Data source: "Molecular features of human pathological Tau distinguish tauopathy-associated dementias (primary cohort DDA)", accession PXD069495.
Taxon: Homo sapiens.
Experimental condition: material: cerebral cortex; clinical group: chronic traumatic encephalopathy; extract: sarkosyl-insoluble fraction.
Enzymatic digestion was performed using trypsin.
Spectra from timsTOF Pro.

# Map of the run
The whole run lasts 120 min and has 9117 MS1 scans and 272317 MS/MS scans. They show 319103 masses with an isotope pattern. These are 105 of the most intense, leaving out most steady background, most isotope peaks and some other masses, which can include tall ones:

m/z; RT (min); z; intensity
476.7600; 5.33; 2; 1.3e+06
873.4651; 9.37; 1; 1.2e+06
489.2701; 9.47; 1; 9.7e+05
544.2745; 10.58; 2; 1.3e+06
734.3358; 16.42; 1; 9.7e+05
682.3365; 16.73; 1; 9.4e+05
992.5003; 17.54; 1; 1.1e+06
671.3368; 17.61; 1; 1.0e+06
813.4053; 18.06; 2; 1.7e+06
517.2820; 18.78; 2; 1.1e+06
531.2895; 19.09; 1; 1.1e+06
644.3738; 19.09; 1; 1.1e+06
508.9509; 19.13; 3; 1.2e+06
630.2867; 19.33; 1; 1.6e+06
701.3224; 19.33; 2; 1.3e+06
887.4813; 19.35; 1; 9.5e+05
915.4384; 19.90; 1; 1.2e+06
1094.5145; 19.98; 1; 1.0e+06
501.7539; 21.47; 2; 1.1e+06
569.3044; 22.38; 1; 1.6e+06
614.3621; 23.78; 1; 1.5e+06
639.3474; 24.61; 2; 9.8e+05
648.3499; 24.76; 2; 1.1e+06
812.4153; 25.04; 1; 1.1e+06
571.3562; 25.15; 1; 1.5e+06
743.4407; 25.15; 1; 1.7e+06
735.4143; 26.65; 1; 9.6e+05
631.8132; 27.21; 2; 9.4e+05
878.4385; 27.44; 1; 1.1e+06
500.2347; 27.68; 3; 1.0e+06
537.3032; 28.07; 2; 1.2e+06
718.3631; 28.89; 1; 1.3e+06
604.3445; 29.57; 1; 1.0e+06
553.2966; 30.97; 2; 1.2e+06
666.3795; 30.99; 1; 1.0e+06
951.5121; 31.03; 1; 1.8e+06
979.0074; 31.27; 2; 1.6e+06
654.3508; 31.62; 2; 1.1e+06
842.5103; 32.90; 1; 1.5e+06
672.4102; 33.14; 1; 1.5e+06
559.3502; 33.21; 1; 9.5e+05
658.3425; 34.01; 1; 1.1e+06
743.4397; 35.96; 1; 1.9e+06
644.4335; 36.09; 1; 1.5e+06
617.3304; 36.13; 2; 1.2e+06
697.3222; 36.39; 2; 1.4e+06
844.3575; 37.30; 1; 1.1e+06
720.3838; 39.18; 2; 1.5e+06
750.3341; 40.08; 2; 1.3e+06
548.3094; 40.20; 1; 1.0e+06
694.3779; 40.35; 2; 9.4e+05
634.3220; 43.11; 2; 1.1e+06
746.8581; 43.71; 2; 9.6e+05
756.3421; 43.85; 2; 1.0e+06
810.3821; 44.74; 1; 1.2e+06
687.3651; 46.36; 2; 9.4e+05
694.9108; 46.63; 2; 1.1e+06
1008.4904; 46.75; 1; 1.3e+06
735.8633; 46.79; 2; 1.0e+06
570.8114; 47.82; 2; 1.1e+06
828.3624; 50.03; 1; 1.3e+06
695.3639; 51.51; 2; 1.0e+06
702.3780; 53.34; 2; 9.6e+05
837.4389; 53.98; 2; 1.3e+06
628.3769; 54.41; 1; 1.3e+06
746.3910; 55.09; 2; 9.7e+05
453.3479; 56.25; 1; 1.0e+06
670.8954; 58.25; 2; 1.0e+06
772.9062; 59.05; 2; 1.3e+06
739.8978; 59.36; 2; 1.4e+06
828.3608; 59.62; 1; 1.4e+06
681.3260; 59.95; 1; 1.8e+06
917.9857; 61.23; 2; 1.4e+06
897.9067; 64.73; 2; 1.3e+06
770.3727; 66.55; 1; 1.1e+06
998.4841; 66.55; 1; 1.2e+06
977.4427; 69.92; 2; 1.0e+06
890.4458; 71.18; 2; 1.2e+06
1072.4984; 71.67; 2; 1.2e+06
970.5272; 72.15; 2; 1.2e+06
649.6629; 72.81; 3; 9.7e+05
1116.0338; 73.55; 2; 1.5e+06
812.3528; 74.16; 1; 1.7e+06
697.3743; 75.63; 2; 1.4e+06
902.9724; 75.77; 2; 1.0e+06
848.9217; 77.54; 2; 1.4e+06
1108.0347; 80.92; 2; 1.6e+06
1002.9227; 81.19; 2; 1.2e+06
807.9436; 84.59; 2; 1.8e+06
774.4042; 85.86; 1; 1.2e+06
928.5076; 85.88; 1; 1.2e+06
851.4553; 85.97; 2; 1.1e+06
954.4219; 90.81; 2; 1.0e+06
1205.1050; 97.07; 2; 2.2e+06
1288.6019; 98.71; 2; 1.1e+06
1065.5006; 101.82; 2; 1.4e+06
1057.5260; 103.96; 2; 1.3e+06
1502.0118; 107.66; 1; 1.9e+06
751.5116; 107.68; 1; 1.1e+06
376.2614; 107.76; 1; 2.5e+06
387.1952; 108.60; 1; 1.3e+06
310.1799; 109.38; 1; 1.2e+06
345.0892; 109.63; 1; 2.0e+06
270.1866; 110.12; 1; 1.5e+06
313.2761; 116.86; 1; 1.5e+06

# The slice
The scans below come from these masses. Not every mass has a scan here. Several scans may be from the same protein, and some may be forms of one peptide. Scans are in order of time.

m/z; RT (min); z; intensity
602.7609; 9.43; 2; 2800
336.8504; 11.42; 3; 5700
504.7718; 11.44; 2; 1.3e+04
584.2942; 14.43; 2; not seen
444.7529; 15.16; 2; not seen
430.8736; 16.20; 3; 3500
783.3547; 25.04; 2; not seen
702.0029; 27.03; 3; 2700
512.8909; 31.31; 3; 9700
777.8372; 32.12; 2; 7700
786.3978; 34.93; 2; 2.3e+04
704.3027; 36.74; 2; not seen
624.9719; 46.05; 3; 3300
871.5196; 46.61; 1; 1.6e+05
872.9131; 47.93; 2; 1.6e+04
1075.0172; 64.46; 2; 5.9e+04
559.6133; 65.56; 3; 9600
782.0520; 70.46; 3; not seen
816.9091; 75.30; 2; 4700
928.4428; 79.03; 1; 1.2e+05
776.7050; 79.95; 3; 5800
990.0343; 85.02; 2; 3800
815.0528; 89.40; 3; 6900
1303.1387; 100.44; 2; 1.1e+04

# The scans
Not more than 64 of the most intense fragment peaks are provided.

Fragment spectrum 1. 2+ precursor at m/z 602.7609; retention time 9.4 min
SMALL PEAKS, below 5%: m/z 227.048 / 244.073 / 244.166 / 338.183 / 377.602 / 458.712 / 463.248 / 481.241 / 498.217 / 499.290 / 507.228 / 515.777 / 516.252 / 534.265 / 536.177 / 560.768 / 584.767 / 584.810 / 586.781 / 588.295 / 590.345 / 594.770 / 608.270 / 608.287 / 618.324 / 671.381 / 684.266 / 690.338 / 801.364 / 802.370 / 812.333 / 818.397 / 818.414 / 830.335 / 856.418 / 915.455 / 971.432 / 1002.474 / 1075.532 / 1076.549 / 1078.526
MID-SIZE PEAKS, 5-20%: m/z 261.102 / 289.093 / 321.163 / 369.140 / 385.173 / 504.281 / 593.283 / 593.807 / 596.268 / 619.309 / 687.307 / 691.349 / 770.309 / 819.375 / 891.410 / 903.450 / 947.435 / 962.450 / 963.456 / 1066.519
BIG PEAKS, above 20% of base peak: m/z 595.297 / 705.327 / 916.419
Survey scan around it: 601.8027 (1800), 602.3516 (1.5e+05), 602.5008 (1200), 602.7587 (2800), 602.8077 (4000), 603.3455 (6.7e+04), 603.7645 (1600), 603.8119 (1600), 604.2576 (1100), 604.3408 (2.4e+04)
Candidate: NC(pam)PNPTADC(pam)K (0.99)
Peak annotations:
y2 321.16
y4 507.23
y5 608.27
y6 705.33
y7 819.38
y8 916.42
y8²⁺ 458.71
b2 289.09
y6-H2O 687.31
y7-H2O 801.36
a2 261.10
int. PTAD 385.17
int. PNPTA 481.24
int. PNPTAD 596.27

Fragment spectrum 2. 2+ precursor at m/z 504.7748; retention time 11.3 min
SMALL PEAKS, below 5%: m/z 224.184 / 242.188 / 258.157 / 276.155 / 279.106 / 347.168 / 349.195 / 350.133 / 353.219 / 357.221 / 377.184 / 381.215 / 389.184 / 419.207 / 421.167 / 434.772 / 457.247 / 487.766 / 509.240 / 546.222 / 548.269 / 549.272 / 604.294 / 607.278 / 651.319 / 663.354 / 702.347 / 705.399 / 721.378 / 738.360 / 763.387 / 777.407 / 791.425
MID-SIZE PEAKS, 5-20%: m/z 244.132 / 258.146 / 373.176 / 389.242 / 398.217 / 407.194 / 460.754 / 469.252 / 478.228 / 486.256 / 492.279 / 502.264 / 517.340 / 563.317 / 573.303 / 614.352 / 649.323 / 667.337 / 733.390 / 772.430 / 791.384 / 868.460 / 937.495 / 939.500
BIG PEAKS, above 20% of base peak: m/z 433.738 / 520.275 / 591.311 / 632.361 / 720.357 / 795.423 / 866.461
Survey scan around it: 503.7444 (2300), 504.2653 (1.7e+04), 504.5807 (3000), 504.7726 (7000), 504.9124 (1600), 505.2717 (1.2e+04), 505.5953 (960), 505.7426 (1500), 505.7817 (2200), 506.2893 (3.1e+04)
Candidate: AAAYDKLEK (0.99)
Peak annotations:
y2 276.16
y3 389.24
y4 517.34
y5 632.36
y6 795.42
y6²⁺ 398.22
y7 866.46
y7²⁺ 433.74
y8 937.50
y8²⁺ 469.25
b4 377.18
b7 733.39
y2-H2O 258.15
y5-H2O 614.35
y6-H2O 777.41
a7 705.40
int. KL 242.19
int. AYD 350.13
int. YDK 407.19
int. AYDK 478.23
int. DKLE 486.26
int. YDKL 520.28

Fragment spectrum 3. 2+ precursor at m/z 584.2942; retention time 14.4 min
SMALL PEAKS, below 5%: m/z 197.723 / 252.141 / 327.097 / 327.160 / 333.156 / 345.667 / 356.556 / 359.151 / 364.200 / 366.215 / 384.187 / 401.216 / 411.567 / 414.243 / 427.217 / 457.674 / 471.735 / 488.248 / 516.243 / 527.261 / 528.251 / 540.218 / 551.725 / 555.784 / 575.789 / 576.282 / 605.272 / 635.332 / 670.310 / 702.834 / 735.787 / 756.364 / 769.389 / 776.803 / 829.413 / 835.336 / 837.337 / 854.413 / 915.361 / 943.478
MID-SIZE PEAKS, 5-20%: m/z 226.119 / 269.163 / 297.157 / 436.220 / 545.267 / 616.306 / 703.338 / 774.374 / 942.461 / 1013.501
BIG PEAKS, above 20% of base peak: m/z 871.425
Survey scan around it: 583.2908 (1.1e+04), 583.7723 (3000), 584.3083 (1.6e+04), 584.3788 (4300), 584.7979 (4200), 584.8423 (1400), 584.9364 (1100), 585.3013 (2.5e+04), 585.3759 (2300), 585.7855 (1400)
Candidate: GPAAPASAGSPER (0.99)
Peak annotations:
y3 401.22
y4 488.25
y5 545.27
y6 616.31
y7 703.34
y8 774.37
y9 871.43
y9²⁺ 436.22
y10 942.46
y10²⁺ 471.74
y11 1013.50
y12²⁺ 555.78
b3 226.12
b4 297.16
y3-NH3 384.19
y5-H2O 527.26
y5-NH3 528.25
y8-H2O 756.36
y9-NH3 854.41
y9-H2O²⁺ 427.22
a4 269.16
parent-NH3²⁺ 575.79

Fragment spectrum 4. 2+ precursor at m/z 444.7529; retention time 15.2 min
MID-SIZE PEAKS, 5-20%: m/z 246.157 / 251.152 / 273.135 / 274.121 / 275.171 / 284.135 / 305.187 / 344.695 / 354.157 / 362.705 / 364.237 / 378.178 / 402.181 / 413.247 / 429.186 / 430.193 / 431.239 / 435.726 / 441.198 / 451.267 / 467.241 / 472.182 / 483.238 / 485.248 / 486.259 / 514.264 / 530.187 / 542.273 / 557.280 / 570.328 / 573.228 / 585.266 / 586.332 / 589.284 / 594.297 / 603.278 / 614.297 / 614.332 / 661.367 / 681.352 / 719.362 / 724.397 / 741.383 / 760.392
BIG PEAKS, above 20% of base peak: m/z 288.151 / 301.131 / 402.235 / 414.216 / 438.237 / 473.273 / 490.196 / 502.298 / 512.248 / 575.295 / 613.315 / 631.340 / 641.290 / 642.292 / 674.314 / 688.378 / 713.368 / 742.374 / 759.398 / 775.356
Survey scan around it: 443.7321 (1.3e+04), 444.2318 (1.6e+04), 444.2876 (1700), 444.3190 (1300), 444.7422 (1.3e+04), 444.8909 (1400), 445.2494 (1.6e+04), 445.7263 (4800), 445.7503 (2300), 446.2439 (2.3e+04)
Candidate: SIIHYAGK (0.98)
Peak annotations:
y3 275.17
y4 438.24
y5 575.30
y5²⁺ 288.15
y6 688.38
y6²⁺ 344.70
b4 451.27
b5 614.33
a5 586.33
int. IIH 364.24
int. IHY 414.22
int. HYAG 429.19
int. IHYA 485.25

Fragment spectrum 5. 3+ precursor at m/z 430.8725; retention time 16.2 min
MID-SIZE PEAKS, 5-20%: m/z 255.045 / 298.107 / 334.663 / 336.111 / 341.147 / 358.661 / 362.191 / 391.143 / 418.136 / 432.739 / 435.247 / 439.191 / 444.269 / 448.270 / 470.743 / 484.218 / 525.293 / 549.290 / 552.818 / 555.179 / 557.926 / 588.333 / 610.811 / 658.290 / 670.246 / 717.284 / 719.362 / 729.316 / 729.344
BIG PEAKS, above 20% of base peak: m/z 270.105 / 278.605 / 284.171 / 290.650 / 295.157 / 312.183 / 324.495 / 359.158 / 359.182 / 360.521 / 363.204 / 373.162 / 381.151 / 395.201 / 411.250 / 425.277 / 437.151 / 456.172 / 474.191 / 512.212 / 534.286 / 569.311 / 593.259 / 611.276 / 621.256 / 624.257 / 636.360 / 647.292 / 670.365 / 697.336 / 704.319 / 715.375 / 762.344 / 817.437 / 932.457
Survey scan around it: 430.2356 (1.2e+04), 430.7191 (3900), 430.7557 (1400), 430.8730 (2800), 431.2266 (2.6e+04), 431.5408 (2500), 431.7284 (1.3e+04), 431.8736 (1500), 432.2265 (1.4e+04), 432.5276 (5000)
Candidate: DDKDFTGTVHR (0.98)
Peak annotations:
y2 312.18
y3 411.25
y5 569.31
y6 670.37
y7 817.44
y8 932.46
b3 359.16
b4 474.19
b5 621.26
y2-NH3 295.16
b3-H2O 341.15
b4-H2O 456.17
a5 593.26

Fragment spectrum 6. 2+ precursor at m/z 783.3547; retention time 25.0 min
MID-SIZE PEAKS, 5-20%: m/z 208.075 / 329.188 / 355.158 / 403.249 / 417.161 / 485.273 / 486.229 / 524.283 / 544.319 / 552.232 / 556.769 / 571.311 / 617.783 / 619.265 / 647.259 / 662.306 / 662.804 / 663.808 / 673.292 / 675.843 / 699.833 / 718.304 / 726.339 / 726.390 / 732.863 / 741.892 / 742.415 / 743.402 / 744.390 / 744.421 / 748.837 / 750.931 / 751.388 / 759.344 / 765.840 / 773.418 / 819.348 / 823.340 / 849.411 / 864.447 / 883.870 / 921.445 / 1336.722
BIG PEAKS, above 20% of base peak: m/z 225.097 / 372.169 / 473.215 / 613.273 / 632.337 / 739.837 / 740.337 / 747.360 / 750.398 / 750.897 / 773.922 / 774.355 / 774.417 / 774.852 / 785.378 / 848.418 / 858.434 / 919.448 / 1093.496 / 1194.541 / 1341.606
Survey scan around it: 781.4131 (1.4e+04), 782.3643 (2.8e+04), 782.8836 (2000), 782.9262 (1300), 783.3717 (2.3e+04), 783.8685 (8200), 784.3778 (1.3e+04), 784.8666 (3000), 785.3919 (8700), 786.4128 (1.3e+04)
Candidate: SHFTC(pam)ATDTENIR (0.99)
Peak annotations:
y5 632.34
y6 747.36
y7 848.42
y8 919.45
y9 1093.50
y10 1194.54
y11 1341.61
y12²⁺ 739.84
b2 225.10
b3 372.17
b4 473.22
b5 647.26
b6 718.30
b7 819.35
y11-H2O²⁺ 662.31
y11-NH3²⁺ 662.80
a5 619.27
parent-H2O²⁺ 774.36
parent-NH3²⁺ 774.85
y12²⁺ 13C 740.34

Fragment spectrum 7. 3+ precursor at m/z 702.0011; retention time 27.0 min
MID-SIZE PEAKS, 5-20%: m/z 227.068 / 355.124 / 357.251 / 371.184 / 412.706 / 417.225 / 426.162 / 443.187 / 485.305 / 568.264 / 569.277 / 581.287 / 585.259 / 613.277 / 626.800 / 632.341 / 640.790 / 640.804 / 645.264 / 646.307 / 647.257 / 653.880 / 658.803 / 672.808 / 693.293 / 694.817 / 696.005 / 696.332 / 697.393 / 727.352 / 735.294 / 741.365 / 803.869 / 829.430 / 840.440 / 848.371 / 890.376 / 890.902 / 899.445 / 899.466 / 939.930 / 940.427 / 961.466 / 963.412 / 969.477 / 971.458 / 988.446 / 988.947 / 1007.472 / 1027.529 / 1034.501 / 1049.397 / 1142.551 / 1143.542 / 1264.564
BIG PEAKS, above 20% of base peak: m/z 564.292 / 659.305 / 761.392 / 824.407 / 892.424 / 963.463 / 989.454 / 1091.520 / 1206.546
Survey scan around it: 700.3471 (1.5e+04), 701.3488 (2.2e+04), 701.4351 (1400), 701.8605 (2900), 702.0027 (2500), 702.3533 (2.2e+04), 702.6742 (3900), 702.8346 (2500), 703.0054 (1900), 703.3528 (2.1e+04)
Candidate: KPVC(pam)NQVEC(pam)HPYFNQR (0.99)
Peak annotations:
y3 417.23
y4 564.29
y5 727.35
y6 824.41
y6²⁺ 412.71
y7 961.47
y8²⁺ 568.26
y9 1264.56
y13²⁺ 890.38
y14²⁺ 939.93
y15²⁺ 988.45
y15³⁺ 659.31
b6 741.37
b6²⁺ 371.18
b7 840.44
b8 969.48
b9 1143.54
b10²⁺ 640.80
parent-H2O³⁺ 696.01
parent-NH3³⁺ 696.33
int. PVC(pam)NQ 613.28
y14²⁺ 13C 940.43
y15²⁺ 13C 988.95
y15²⁺ 13C2 989.45

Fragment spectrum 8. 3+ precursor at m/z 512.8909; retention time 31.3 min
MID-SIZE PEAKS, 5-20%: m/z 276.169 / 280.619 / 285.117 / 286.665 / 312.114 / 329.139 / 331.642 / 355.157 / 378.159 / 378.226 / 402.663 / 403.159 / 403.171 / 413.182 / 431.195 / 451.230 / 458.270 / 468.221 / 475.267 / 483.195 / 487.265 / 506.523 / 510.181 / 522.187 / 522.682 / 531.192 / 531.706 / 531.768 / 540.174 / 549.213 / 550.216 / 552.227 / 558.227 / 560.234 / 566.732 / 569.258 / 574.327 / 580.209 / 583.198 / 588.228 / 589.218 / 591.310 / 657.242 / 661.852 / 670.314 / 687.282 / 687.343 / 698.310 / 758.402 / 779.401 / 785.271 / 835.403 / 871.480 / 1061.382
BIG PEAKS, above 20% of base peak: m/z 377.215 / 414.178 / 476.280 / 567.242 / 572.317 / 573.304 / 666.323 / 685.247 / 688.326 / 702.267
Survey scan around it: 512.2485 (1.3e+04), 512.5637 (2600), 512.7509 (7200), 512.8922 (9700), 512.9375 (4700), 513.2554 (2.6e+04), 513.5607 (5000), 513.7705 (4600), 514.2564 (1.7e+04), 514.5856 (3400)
Candidate: FEHC(pam)NFN(-nh3)DVTTR (0.75)
Peak annotations:
y2 276.17
y3 377.22
y4 476.28
y5 591.31
y6 688.33
y7 835.40
b3 414.18
b4 588.23
b5 702.27
b8 1061.38
b8²⁺ 531.19
y4-H2O 458.27
y5-H2O 573.30
y6-H2O 670.31
b5-NH3 685.25
b8-H2O²⁺ 522.19
b8-NH3²⁺ 522.68
int. HC(pam) 312.11

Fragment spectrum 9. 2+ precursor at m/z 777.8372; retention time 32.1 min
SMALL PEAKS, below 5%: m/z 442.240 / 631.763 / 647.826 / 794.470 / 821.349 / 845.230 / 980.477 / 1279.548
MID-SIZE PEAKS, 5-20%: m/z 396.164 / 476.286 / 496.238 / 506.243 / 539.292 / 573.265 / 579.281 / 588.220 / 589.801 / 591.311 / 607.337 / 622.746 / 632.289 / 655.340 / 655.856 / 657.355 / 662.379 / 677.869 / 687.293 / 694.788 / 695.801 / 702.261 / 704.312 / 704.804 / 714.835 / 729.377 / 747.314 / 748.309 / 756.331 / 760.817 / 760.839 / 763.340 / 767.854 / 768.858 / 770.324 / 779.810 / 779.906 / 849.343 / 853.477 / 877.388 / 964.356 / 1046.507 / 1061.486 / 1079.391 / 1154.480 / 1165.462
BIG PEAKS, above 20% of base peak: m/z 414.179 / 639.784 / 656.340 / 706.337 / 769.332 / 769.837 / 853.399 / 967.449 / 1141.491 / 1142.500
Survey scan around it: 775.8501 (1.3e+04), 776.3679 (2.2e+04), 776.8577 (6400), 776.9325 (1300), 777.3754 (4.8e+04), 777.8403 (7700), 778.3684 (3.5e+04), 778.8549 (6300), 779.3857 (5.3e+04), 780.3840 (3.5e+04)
Candidate: FEHC(pam)NFN(deam)DVTTR (0.99)
Peak annotations:
y4 476.29
y5 591.31
y6 706.34
y7 853.40
y8 967.45
y9 1141.49
y10²⁺ 639.78
y11²⁺ 704.31
b3 414.18
b4 588.22
b5 702.26
b6 849.34
b7 964.36
b8 1079.39
y11-NH3²⁺ 695.80
b3-H2O 396.16
parent-NH3²⁺ 769.33
parent-NH3²⁺ 13C 769.84
y9 13C 1142.50

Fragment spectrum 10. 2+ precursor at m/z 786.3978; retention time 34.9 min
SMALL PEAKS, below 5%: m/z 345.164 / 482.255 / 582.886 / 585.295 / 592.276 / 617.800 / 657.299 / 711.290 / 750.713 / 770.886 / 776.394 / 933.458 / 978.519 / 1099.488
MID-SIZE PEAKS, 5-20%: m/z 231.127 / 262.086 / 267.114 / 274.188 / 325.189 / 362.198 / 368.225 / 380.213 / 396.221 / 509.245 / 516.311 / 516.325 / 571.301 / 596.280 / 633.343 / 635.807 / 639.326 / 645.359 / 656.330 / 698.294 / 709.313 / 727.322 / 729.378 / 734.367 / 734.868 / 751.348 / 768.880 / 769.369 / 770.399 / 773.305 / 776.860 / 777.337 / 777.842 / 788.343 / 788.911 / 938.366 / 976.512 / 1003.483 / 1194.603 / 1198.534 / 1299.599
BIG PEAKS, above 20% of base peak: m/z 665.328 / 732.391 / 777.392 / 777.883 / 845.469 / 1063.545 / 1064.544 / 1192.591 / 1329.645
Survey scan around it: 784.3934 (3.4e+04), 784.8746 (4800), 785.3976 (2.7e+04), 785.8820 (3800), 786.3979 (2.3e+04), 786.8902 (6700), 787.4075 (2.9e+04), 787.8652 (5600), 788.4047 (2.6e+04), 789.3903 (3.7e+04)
Candidate: NKHESMISELEVR (0.99)
Peak annotations:
y2 274.19
y4 516.31
y5 645.36
y6 732.39
y7 845.47
y8 976.51
y9 1063.55
y10 1192.59
y11 1329.65
y11²⁺ 665.33
y12²⁺ 729.38
b4 509.25
b5 596.28
b6 727.32
b10²⁺ 585.30
y11-H2O²⁺ 656.33
b3-H2O 362.20
b6-H2O 709.31
parent-H2O²⁺ 777.39
parent-NH3²⁺ 777.88
y9 13C 1064.54

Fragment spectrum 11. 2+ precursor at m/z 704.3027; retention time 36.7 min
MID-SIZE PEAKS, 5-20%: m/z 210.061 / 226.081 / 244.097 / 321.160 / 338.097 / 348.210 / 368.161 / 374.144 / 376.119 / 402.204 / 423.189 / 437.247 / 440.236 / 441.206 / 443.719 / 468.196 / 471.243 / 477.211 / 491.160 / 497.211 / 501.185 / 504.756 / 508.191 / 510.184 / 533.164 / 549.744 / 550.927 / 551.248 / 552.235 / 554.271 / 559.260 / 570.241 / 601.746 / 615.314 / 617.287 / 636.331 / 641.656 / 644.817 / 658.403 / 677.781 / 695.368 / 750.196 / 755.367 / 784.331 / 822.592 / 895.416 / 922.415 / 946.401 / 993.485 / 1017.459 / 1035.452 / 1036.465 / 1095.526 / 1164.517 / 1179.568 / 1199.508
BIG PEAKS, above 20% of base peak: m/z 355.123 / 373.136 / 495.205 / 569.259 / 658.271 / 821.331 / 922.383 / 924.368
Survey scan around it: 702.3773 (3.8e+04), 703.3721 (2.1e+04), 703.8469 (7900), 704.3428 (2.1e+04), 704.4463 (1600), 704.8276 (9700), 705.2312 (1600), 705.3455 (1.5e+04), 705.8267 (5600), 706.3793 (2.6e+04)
Candidate: ENELTYYC(pam)C(pam)K (0.99)
Peak annotations:
y2 321.16
y3 495.21
y4 658.27
y5 821.33
y6 922.38
y7 1035.45
y8 1164.52
b2 244.10
b3 373.14
y7-H2O 1017.46
b2-H2O 226.08
b3-H2O 355.12
b5-H2O 569.26
b5-NH3 570.24
int. YYC(pam) 501.19

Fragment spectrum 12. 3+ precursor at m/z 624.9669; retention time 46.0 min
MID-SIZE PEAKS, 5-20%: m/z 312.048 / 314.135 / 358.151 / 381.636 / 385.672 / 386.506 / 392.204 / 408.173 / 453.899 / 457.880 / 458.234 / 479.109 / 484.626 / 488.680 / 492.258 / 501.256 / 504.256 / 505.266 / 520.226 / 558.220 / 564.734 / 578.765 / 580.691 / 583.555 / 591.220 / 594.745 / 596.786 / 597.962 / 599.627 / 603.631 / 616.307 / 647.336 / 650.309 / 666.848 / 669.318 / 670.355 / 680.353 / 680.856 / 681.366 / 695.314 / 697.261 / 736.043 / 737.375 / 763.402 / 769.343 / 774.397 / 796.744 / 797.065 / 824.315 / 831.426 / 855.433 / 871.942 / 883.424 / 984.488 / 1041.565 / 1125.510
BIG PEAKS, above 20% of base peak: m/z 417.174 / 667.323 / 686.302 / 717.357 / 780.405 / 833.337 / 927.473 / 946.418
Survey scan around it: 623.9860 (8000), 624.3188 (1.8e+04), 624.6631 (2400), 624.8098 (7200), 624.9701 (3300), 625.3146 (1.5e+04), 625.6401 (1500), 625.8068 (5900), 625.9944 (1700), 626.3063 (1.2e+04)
Candidate: KPSDEEM(ox)LFIYGHYK (0.90)
Peak annotations:
y4 504.26
y5 667.32
y6 780.41
y7 927.47
b6 686.30
b7 833.34
b7²⁺ 417.17
b8 946.42
y10-NH3²⁺ 650.31
b7-CH4SO 769.34
b7-H2O²⁺ 408.17
parent-CH4SO³⁺ 603.63
int. YGH 358.15

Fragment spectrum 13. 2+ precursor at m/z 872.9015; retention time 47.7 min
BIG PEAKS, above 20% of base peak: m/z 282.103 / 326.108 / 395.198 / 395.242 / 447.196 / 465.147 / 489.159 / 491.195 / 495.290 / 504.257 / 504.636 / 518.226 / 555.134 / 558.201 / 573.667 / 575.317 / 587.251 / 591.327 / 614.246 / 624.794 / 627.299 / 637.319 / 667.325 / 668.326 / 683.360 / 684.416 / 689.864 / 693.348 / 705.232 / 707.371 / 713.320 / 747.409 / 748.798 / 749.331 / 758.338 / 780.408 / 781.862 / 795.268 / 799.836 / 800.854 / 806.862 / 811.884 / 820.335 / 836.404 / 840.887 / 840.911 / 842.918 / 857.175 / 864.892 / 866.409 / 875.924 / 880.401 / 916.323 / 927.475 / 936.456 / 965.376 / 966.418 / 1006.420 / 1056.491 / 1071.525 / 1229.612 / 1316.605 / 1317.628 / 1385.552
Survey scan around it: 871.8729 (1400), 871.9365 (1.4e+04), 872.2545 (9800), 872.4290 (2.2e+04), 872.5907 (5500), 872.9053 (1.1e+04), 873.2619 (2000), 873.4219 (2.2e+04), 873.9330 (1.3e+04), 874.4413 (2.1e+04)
Compared with scan 12, the neutral mass is about 128.09 Da lighter. The peaks in common include that scan's y4, y5, y6 and y7. Shifted by that mass: that scan's b6 to 558.20 (b5 here), b7 to 705.23 (b6 here).
Candidate: PSDEEM(ox)LFIYGHYK (0.99)
Peak annotations:
y4 504.26
y5 667.33
y6 780.41
y7 927.48
b5 558.20
b6 705.23
b8 965.38
b13²⁺ 799.84
b3-H2O 282.10

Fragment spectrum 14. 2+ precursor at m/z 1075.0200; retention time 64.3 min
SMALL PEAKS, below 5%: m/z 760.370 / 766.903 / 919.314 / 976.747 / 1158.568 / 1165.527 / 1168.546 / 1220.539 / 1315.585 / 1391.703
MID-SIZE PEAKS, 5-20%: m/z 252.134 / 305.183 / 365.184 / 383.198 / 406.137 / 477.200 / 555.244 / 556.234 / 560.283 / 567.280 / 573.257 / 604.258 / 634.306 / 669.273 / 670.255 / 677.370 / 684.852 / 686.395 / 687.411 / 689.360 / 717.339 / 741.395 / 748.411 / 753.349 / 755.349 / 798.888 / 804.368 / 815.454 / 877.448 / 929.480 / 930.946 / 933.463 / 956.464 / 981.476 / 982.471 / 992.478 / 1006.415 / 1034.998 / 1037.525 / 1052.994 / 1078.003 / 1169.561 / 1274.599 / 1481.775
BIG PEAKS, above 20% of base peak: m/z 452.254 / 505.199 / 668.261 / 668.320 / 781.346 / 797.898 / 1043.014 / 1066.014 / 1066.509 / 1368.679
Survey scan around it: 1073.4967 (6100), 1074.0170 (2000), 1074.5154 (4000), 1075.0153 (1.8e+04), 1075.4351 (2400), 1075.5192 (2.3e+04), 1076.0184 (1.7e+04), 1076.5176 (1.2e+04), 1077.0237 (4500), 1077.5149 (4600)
Candidate: Q(-nh3)ATVGDINTERP(ox)GMLDFTGK (0.20); or Q(-nh3)ATVGDINTERPGM(ox)LDFTGK (0.20)
The doubt is over which residue is modified.
Peak annotations under the best match:
y3 305.18
y4 452.25
y5 567.28
y9 981.48
y14²⁺ 797.90
y17²⁺ 933.46
b4 383.20
b6 555.24
b7 668.32
b11 1168.55
y10-H2O²⁺ 560.28
b4-H2O 365.18
parent-H2O²⁺ 1066.01
parent-NH3²⁺ 1066.51

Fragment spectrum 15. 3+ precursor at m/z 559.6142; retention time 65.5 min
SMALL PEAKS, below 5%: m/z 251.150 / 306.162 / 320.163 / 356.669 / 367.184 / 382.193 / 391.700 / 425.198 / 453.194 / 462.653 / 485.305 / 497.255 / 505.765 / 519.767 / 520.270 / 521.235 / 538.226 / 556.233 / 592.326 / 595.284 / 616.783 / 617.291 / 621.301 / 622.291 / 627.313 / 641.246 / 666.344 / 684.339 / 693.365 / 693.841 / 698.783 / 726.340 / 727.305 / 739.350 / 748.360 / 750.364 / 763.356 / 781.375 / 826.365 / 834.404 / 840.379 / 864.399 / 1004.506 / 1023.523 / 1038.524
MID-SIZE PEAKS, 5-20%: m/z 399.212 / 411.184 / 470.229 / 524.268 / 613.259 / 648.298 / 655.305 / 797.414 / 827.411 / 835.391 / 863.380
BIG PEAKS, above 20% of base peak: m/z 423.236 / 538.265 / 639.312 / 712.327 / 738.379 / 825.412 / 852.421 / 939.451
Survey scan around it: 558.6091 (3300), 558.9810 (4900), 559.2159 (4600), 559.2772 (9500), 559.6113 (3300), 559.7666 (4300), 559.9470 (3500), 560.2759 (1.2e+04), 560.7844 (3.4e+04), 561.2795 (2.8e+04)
Candidate: VC(pam)HLMGINVTDFTR (0.99)
Peak annotations:
y3 423.24
y4 538.27
y5 639.31
y5²⁺ 320.16
y6 738.38
y7 852.42
b3 411.18
b4 524.27
b5 655.31
b6 712.33
b6²⁺ 356.67
b7 825.41
b8 939.45
b8²⁺ 470.23
b9 1038.52
b9²⁺ 519.77
y4-NH3 521.24
y5-H2O 621.30
y5-NH3 622.29
y7-H2O 834.40
y7-NH3 835.39
y9-H2O 1004.51
y12-H2O²⁺ 693.37
y12-NH3²⁺ 693.84
a5 627.31
a6 684.34
a7 797.41
int. HL 251.15
int. HLM 382.19
int. C(pam)HL 425.20
b9²⁺ 13C 520.27

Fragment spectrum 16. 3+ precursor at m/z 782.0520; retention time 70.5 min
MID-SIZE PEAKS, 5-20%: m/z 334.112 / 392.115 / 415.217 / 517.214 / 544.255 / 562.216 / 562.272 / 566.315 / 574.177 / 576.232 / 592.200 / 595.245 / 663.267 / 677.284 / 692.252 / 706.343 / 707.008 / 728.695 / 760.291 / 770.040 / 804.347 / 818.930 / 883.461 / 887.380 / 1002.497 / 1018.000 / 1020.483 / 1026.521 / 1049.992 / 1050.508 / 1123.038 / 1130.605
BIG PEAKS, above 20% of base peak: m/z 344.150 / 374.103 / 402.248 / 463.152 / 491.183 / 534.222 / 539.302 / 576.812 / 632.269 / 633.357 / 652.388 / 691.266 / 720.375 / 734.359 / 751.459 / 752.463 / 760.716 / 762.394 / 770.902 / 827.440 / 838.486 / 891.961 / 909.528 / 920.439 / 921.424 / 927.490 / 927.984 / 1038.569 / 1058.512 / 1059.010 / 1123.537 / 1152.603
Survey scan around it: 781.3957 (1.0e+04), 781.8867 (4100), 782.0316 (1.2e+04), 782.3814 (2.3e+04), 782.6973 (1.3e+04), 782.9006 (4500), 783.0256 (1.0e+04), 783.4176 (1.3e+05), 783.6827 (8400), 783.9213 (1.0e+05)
Candidate: VEDM(ox)AELTC(pam)LNEASVLHNLR (0.99)
Peak annotations:
y3 402.25
y4 539.30
y5 652.39
y6 751.46
y7 838.49
y8 909.53
y9 1038.57
y10 1152.60
y10²⁺ 576.81
y11²⁺ 633.36
y12²⁺ 720.38
y13²⁺ 770.90
y14²⁺ 827.44
y15²⁺ 891.96
y16²⁺ 927.49
y18²⁺ 1058.51
y19²⁺ 1123.04
b3 344.15
b4 491.18
b5 562.22
b6 691.27
b7 804.35
y13-NH3²⁺ 762.39
y14-NH3²⁺ 818.93
y15-NH3²⁺ 883.46
y18-CH4SO²⁺ 1026.52
y18-NH3²⁺ 1049.99
b8-H2O 887.38
a5 534.22
a6 663.27
parent-CH4SO³⁺ 760.72
int. EDM(ox)-H2O 374.10
int. EDM(ox) 392.12
int. AELT 415.22
int. EDM(ox)A 463.15
y18²⁺ 13C 1059.01
y19²⁺ 13C 1123.54

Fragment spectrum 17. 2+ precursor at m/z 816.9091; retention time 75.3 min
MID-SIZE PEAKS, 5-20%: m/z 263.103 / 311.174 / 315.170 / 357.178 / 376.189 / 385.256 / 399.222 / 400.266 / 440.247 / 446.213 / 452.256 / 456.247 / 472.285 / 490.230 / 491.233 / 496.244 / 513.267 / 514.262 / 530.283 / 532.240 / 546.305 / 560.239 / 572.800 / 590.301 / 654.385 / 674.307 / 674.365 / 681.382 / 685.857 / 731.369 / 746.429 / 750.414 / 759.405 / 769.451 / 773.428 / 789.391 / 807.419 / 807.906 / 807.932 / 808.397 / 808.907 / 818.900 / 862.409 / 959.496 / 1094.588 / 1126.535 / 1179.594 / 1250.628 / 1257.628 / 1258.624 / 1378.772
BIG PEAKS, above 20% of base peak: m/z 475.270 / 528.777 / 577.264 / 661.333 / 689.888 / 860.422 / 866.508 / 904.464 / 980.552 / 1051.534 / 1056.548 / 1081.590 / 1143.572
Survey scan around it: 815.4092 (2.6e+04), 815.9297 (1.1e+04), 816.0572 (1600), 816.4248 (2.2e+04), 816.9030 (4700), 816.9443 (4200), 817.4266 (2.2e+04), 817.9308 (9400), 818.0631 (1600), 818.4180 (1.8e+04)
Candidate: N(deam)FINSPVAQADWAAK (0.98)
Peak annotations:
y4 475.27
y5 590.30
y6 661.33
y7 789.39
y8 860.42
y9 959.50
y10 1056.55
y10²⁺ 528.78
y11 1143.57
y12 1257.63
y13²⁺ 685.86
y14²⁺ 759.41
b2 263.10
b3 376.19
b4 490.23
b5 577.26
b6 674.31
y11-NH3 1126.54
b5-NH3 560.24
parent-H2O²⁺ 807.91
parent-NH3²⁺ 808.40
y12 13C 1258.62

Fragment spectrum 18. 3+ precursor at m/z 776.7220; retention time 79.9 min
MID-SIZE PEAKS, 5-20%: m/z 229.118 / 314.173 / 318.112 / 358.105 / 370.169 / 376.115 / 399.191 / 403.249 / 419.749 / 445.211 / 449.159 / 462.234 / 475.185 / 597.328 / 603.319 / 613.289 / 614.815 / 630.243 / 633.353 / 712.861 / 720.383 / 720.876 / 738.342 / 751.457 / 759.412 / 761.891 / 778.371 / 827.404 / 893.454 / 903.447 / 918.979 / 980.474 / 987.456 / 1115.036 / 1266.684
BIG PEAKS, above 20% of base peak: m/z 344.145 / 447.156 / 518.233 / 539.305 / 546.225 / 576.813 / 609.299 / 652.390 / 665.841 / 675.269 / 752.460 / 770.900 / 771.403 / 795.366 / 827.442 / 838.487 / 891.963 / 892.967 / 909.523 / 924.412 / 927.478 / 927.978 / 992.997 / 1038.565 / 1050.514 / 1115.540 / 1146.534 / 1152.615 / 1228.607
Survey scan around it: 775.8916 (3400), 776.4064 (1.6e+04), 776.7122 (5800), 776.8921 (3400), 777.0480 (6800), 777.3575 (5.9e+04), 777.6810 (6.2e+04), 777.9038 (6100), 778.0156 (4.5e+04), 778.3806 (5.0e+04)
Relative to scan 16, this peptide measures about 15.99 Da lighter. Shared peaks include that scan's y10, y10²⁺, y11²⁺, y12²⁺, y13²⁺, y14²⁺, y15²⁺ and y16²⁺. Moved by the same mass, divided by the ion's charge: scan 16's b4 to 475.19, b5 to 546.23, b6 to 675.27, y18²⁺ to 1050.51, y19²⁺ to 1115.04.
Candidate: VEDMAELTC(pam)LNEASVLHNLR (0.99)
Peak annotations:
y4 539.31
y5 652.39
y6 751.46
y7 838.49
y7²⁺ 419.75
y8 909.52
y9 1038.57
y10 1152.62
y10²⁺ 576.81
y11²⁺ 633.35
y12²⁺ 720.38
y13²⁺ 770.90
y14²⁺ 827.44
y15²⁺ 891.96
y16²⁺ 927.48
y17²⁺ 993.00
y18²⁺ 1050.51
y19²⁺ 1115.04
b2 229.12
b3 344.15
b4 475.19
b5 546.23
b6 675.27
y13-H2O²⁺ 761.89
y16-NH3²⁺ 918.98
int. AEL 314.17
int. DMA 318.11
int. EDM-H2O 358.11
int. EDM 376.12
int. MAEL 445.21
int. EDMA 447.16
y13²⁺ 13C 771.40
y16²⁺ 13C 927.98
y19²⁺ 13C 1115.54
Probable second peptide in the scan: AFVHWYVGEGMEEGEFSEAR, 3+, precursor 777.34. Ions: y4 462.23, y5 609.30, y6 738.34, y7 795.37, b7 903.45, y8 924.41, b10 1146.53

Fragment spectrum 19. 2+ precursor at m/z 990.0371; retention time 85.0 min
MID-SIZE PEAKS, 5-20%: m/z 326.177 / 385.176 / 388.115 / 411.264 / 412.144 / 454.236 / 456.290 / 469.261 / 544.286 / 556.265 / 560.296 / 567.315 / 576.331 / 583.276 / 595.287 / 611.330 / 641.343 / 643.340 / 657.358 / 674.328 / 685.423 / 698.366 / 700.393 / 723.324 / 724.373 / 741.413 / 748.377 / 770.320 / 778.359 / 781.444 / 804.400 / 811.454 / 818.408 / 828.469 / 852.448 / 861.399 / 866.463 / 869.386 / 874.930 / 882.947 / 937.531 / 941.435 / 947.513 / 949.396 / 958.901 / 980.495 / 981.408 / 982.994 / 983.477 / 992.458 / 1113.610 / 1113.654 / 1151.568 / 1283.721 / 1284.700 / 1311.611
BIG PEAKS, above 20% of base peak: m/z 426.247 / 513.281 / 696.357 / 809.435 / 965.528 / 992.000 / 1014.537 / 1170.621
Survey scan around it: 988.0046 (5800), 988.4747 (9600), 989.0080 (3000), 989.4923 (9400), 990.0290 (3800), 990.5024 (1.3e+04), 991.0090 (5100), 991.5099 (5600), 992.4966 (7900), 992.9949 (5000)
Candidate: LPDLQEIGVPLYQSPPGR (0.99)
Peak annotations:
y4 426.25
y5 513.28
y6 641.34
y7 804.40
y9 1014.54
y10 1113.61
y11 1170.62
y12 1283.72
b3 326.18
b5 567.32
b6 696.36
b7 809.44
b8 866.46
b9 965.53
y13-NH3²⁺ 698.37
b9-H2O 947.51
a7 781.44
a9 937.53
int. PDLQE 583.28

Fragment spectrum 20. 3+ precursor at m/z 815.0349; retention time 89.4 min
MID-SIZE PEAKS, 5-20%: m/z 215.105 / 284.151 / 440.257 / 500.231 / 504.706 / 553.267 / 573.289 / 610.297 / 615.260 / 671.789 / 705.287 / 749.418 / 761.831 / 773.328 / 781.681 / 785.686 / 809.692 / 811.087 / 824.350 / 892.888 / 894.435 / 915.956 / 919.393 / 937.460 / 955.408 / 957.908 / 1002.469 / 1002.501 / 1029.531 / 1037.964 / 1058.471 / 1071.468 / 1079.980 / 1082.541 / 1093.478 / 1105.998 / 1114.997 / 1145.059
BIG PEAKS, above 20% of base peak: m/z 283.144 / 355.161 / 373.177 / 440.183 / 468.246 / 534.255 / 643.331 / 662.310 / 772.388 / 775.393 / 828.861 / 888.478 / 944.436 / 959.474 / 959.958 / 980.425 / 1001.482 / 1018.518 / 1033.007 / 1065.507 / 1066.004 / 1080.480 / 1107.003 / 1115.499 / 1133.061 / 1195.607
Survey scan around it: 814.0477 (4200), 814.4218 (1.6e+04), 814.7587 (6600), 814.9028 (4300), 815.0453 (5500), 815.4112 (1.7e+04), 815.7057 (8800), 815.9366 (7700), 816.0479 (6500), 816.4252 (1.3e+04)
Candidate: DVASLSSQLQDTQELLQEETR, carrying an iron(III) ion in place of three protons (+52.911 Da) at an undetermined site (0.40)
Peak annotations:
y4 534.26
y5 662.31
y6 775.39
y7 888.48
y19²⁺ 1115.00
b2 215.11
b4 373.18
b6 573.29
b10 1029.53
y19-H2O²⁺ 1106.00
b4-H2O 355.16
b5-H2O 468.25

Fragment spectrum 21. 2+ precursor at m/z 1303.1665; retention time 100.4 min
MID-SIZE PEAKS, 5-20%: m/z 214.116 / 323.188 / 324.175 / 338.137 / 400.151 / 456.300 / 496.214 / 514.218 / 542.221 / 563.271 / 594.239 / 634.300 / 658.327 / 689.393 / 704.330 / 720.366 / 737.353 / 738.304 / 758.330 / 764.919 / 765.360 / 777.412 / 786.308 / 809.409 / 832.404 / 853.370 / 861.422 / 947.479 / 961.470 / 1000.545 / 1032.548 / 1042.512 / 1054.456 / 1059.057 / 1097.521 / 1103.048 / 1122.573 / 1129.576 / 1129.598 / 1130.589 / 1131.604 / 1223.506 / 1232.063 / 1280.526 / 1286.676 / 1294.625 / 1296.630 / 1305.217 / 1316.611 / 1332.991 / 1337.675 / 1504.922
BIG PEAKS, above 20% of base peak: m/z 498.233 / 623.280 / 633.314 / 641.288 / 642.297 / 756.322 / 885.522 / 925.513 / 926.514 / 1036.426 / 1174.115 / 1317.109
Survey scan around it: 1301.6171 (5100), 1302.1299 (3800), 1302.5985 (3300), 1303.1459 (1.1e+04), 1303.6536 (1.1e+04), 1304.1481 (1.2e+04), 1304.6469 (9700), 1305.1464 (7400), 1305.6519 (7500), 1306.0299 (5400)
Candidate: EEPWVDPNSPVLLEDPVLC(pam)ALAK (0.90)
Peak annotations:
y6 689.39
y8 885.52
y9 1000.55
y10 1129.60
y17²⁺ 925.51
y19²⁺ 1032.55
y21²⁺ 1174.12
b4 542.22
b5 641.29
b6 756.32
b7 853.37
b9 1054.46
b3-H2O 338.14
b5-H2O 623.28
b6-H2O 738.30
b9-H2O 1036.43
int. PWVD 498.23

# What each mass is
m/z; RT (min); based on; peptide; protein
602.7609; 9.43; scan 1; NC(pam)PNPTADC(pam)K; CD59
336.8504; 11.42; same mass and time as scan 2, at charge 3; AAAYDKLEK; MYH11
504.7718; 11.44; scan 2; AAAYDKLEK; MYH11
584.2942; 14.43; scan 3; GPAAPASAGSPER; PCDH8
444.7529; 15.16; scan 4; SIIHYAGK; MYH11
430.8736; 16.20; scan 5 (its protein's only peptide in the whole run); DDKDFTGTVHR; KCNA1 (rests on one peptide)
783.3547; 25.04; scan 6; SHFTC(pam)ATDTENIR; GNAQ (or a close relative)
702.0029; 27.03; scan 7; KPVC(pam)NQVEC(pam)HPYFNQR; AKR1C1 (or a close relative)
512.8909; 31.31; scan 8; FEHC(pam)NFN(-nh3)DVTTR (uncertain); CD59, if the peptide is right
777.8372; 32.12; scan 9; FEHC(pam)NFN(deam)DVTTR; CD59
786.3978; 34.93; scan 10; NKHESMISELEVR; MYH11
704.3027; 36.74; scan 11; ENELTYYC(pam)C(pam)K; CD59
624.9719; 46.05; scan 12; KPSDEEM(ox)LFIYGHYK; DBI
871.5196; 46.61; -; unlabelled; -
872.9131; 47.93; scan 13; PSDEEM(ox)LFIYGHYK; DBI
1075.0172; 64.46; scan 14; Q(-nh3)ATVGDINTERP(ox)GMLDFTGK (only a guess); DBI, if the peptide is right
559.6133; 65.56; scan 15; VC(pam)HLMGINVTDFTR; MYH11
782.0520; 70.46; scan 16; VEDM(ox)AELTC(pam)LNEASVLHNLR; MYH11
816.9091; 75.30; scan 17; N(deam)FINSPVAQADWAAK; MYH11
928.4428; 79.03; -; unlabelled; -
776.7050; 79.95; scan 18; VEDMAELTC(pam)LNEASVLHNLR; MYH11
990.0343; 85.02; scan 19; LPDLQEIGVPLYQSPPGR; PCDH8
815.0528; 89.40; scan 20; DVASLSSQLQDTQELLQEETR with an iron(III) ion in place of three protons (+52.911 Da) (unlocalised) (only a guess); MYH11, if the peptide is right
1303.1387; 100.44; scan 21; EEPWVDPNSPVLLEDPVLC(pam)ALAK; AKR1C1 (or a close relative)

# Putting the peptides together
- Scans 1, 9 and 11: 3 peptides of CD59 glycoprotein (CD59, P13987). These scans cover residues 30-39, 67-78 and 81-90 of its 128 residues. Scan 8 may belong here too.
- Scans 2, 4, 10, 15, 16, 17 and 18: 6 peptides of Myosin-11 (MYH11, P35749). These scans cover residues 19-33, 87-106, 381-394, 576-583, 1030-1042 and 1412-1420 of its 1972 residues. Scan 20 may belong here too.
- Scans 3 and 19: 2 peptides of Protocadherin-8 (PCDH8, O95206). These scans cover residues 717-729 and 1041-1058 of its 1070 residues.
- Scans 7 and 21: 2 peptides of Aldo-keto reductase family 1 member C1 (AKR1C1, Q04828). These scans cover residues 185-200 and 224-246 of its 323 residues. Each could also come from a close relative.
- Scans 12 and 13: 2 peptides of Acyl-CoA-binding protein (DBI, P07108). These scans cover residues 19-33 of its 87 residues. Scan 14 may belong here too.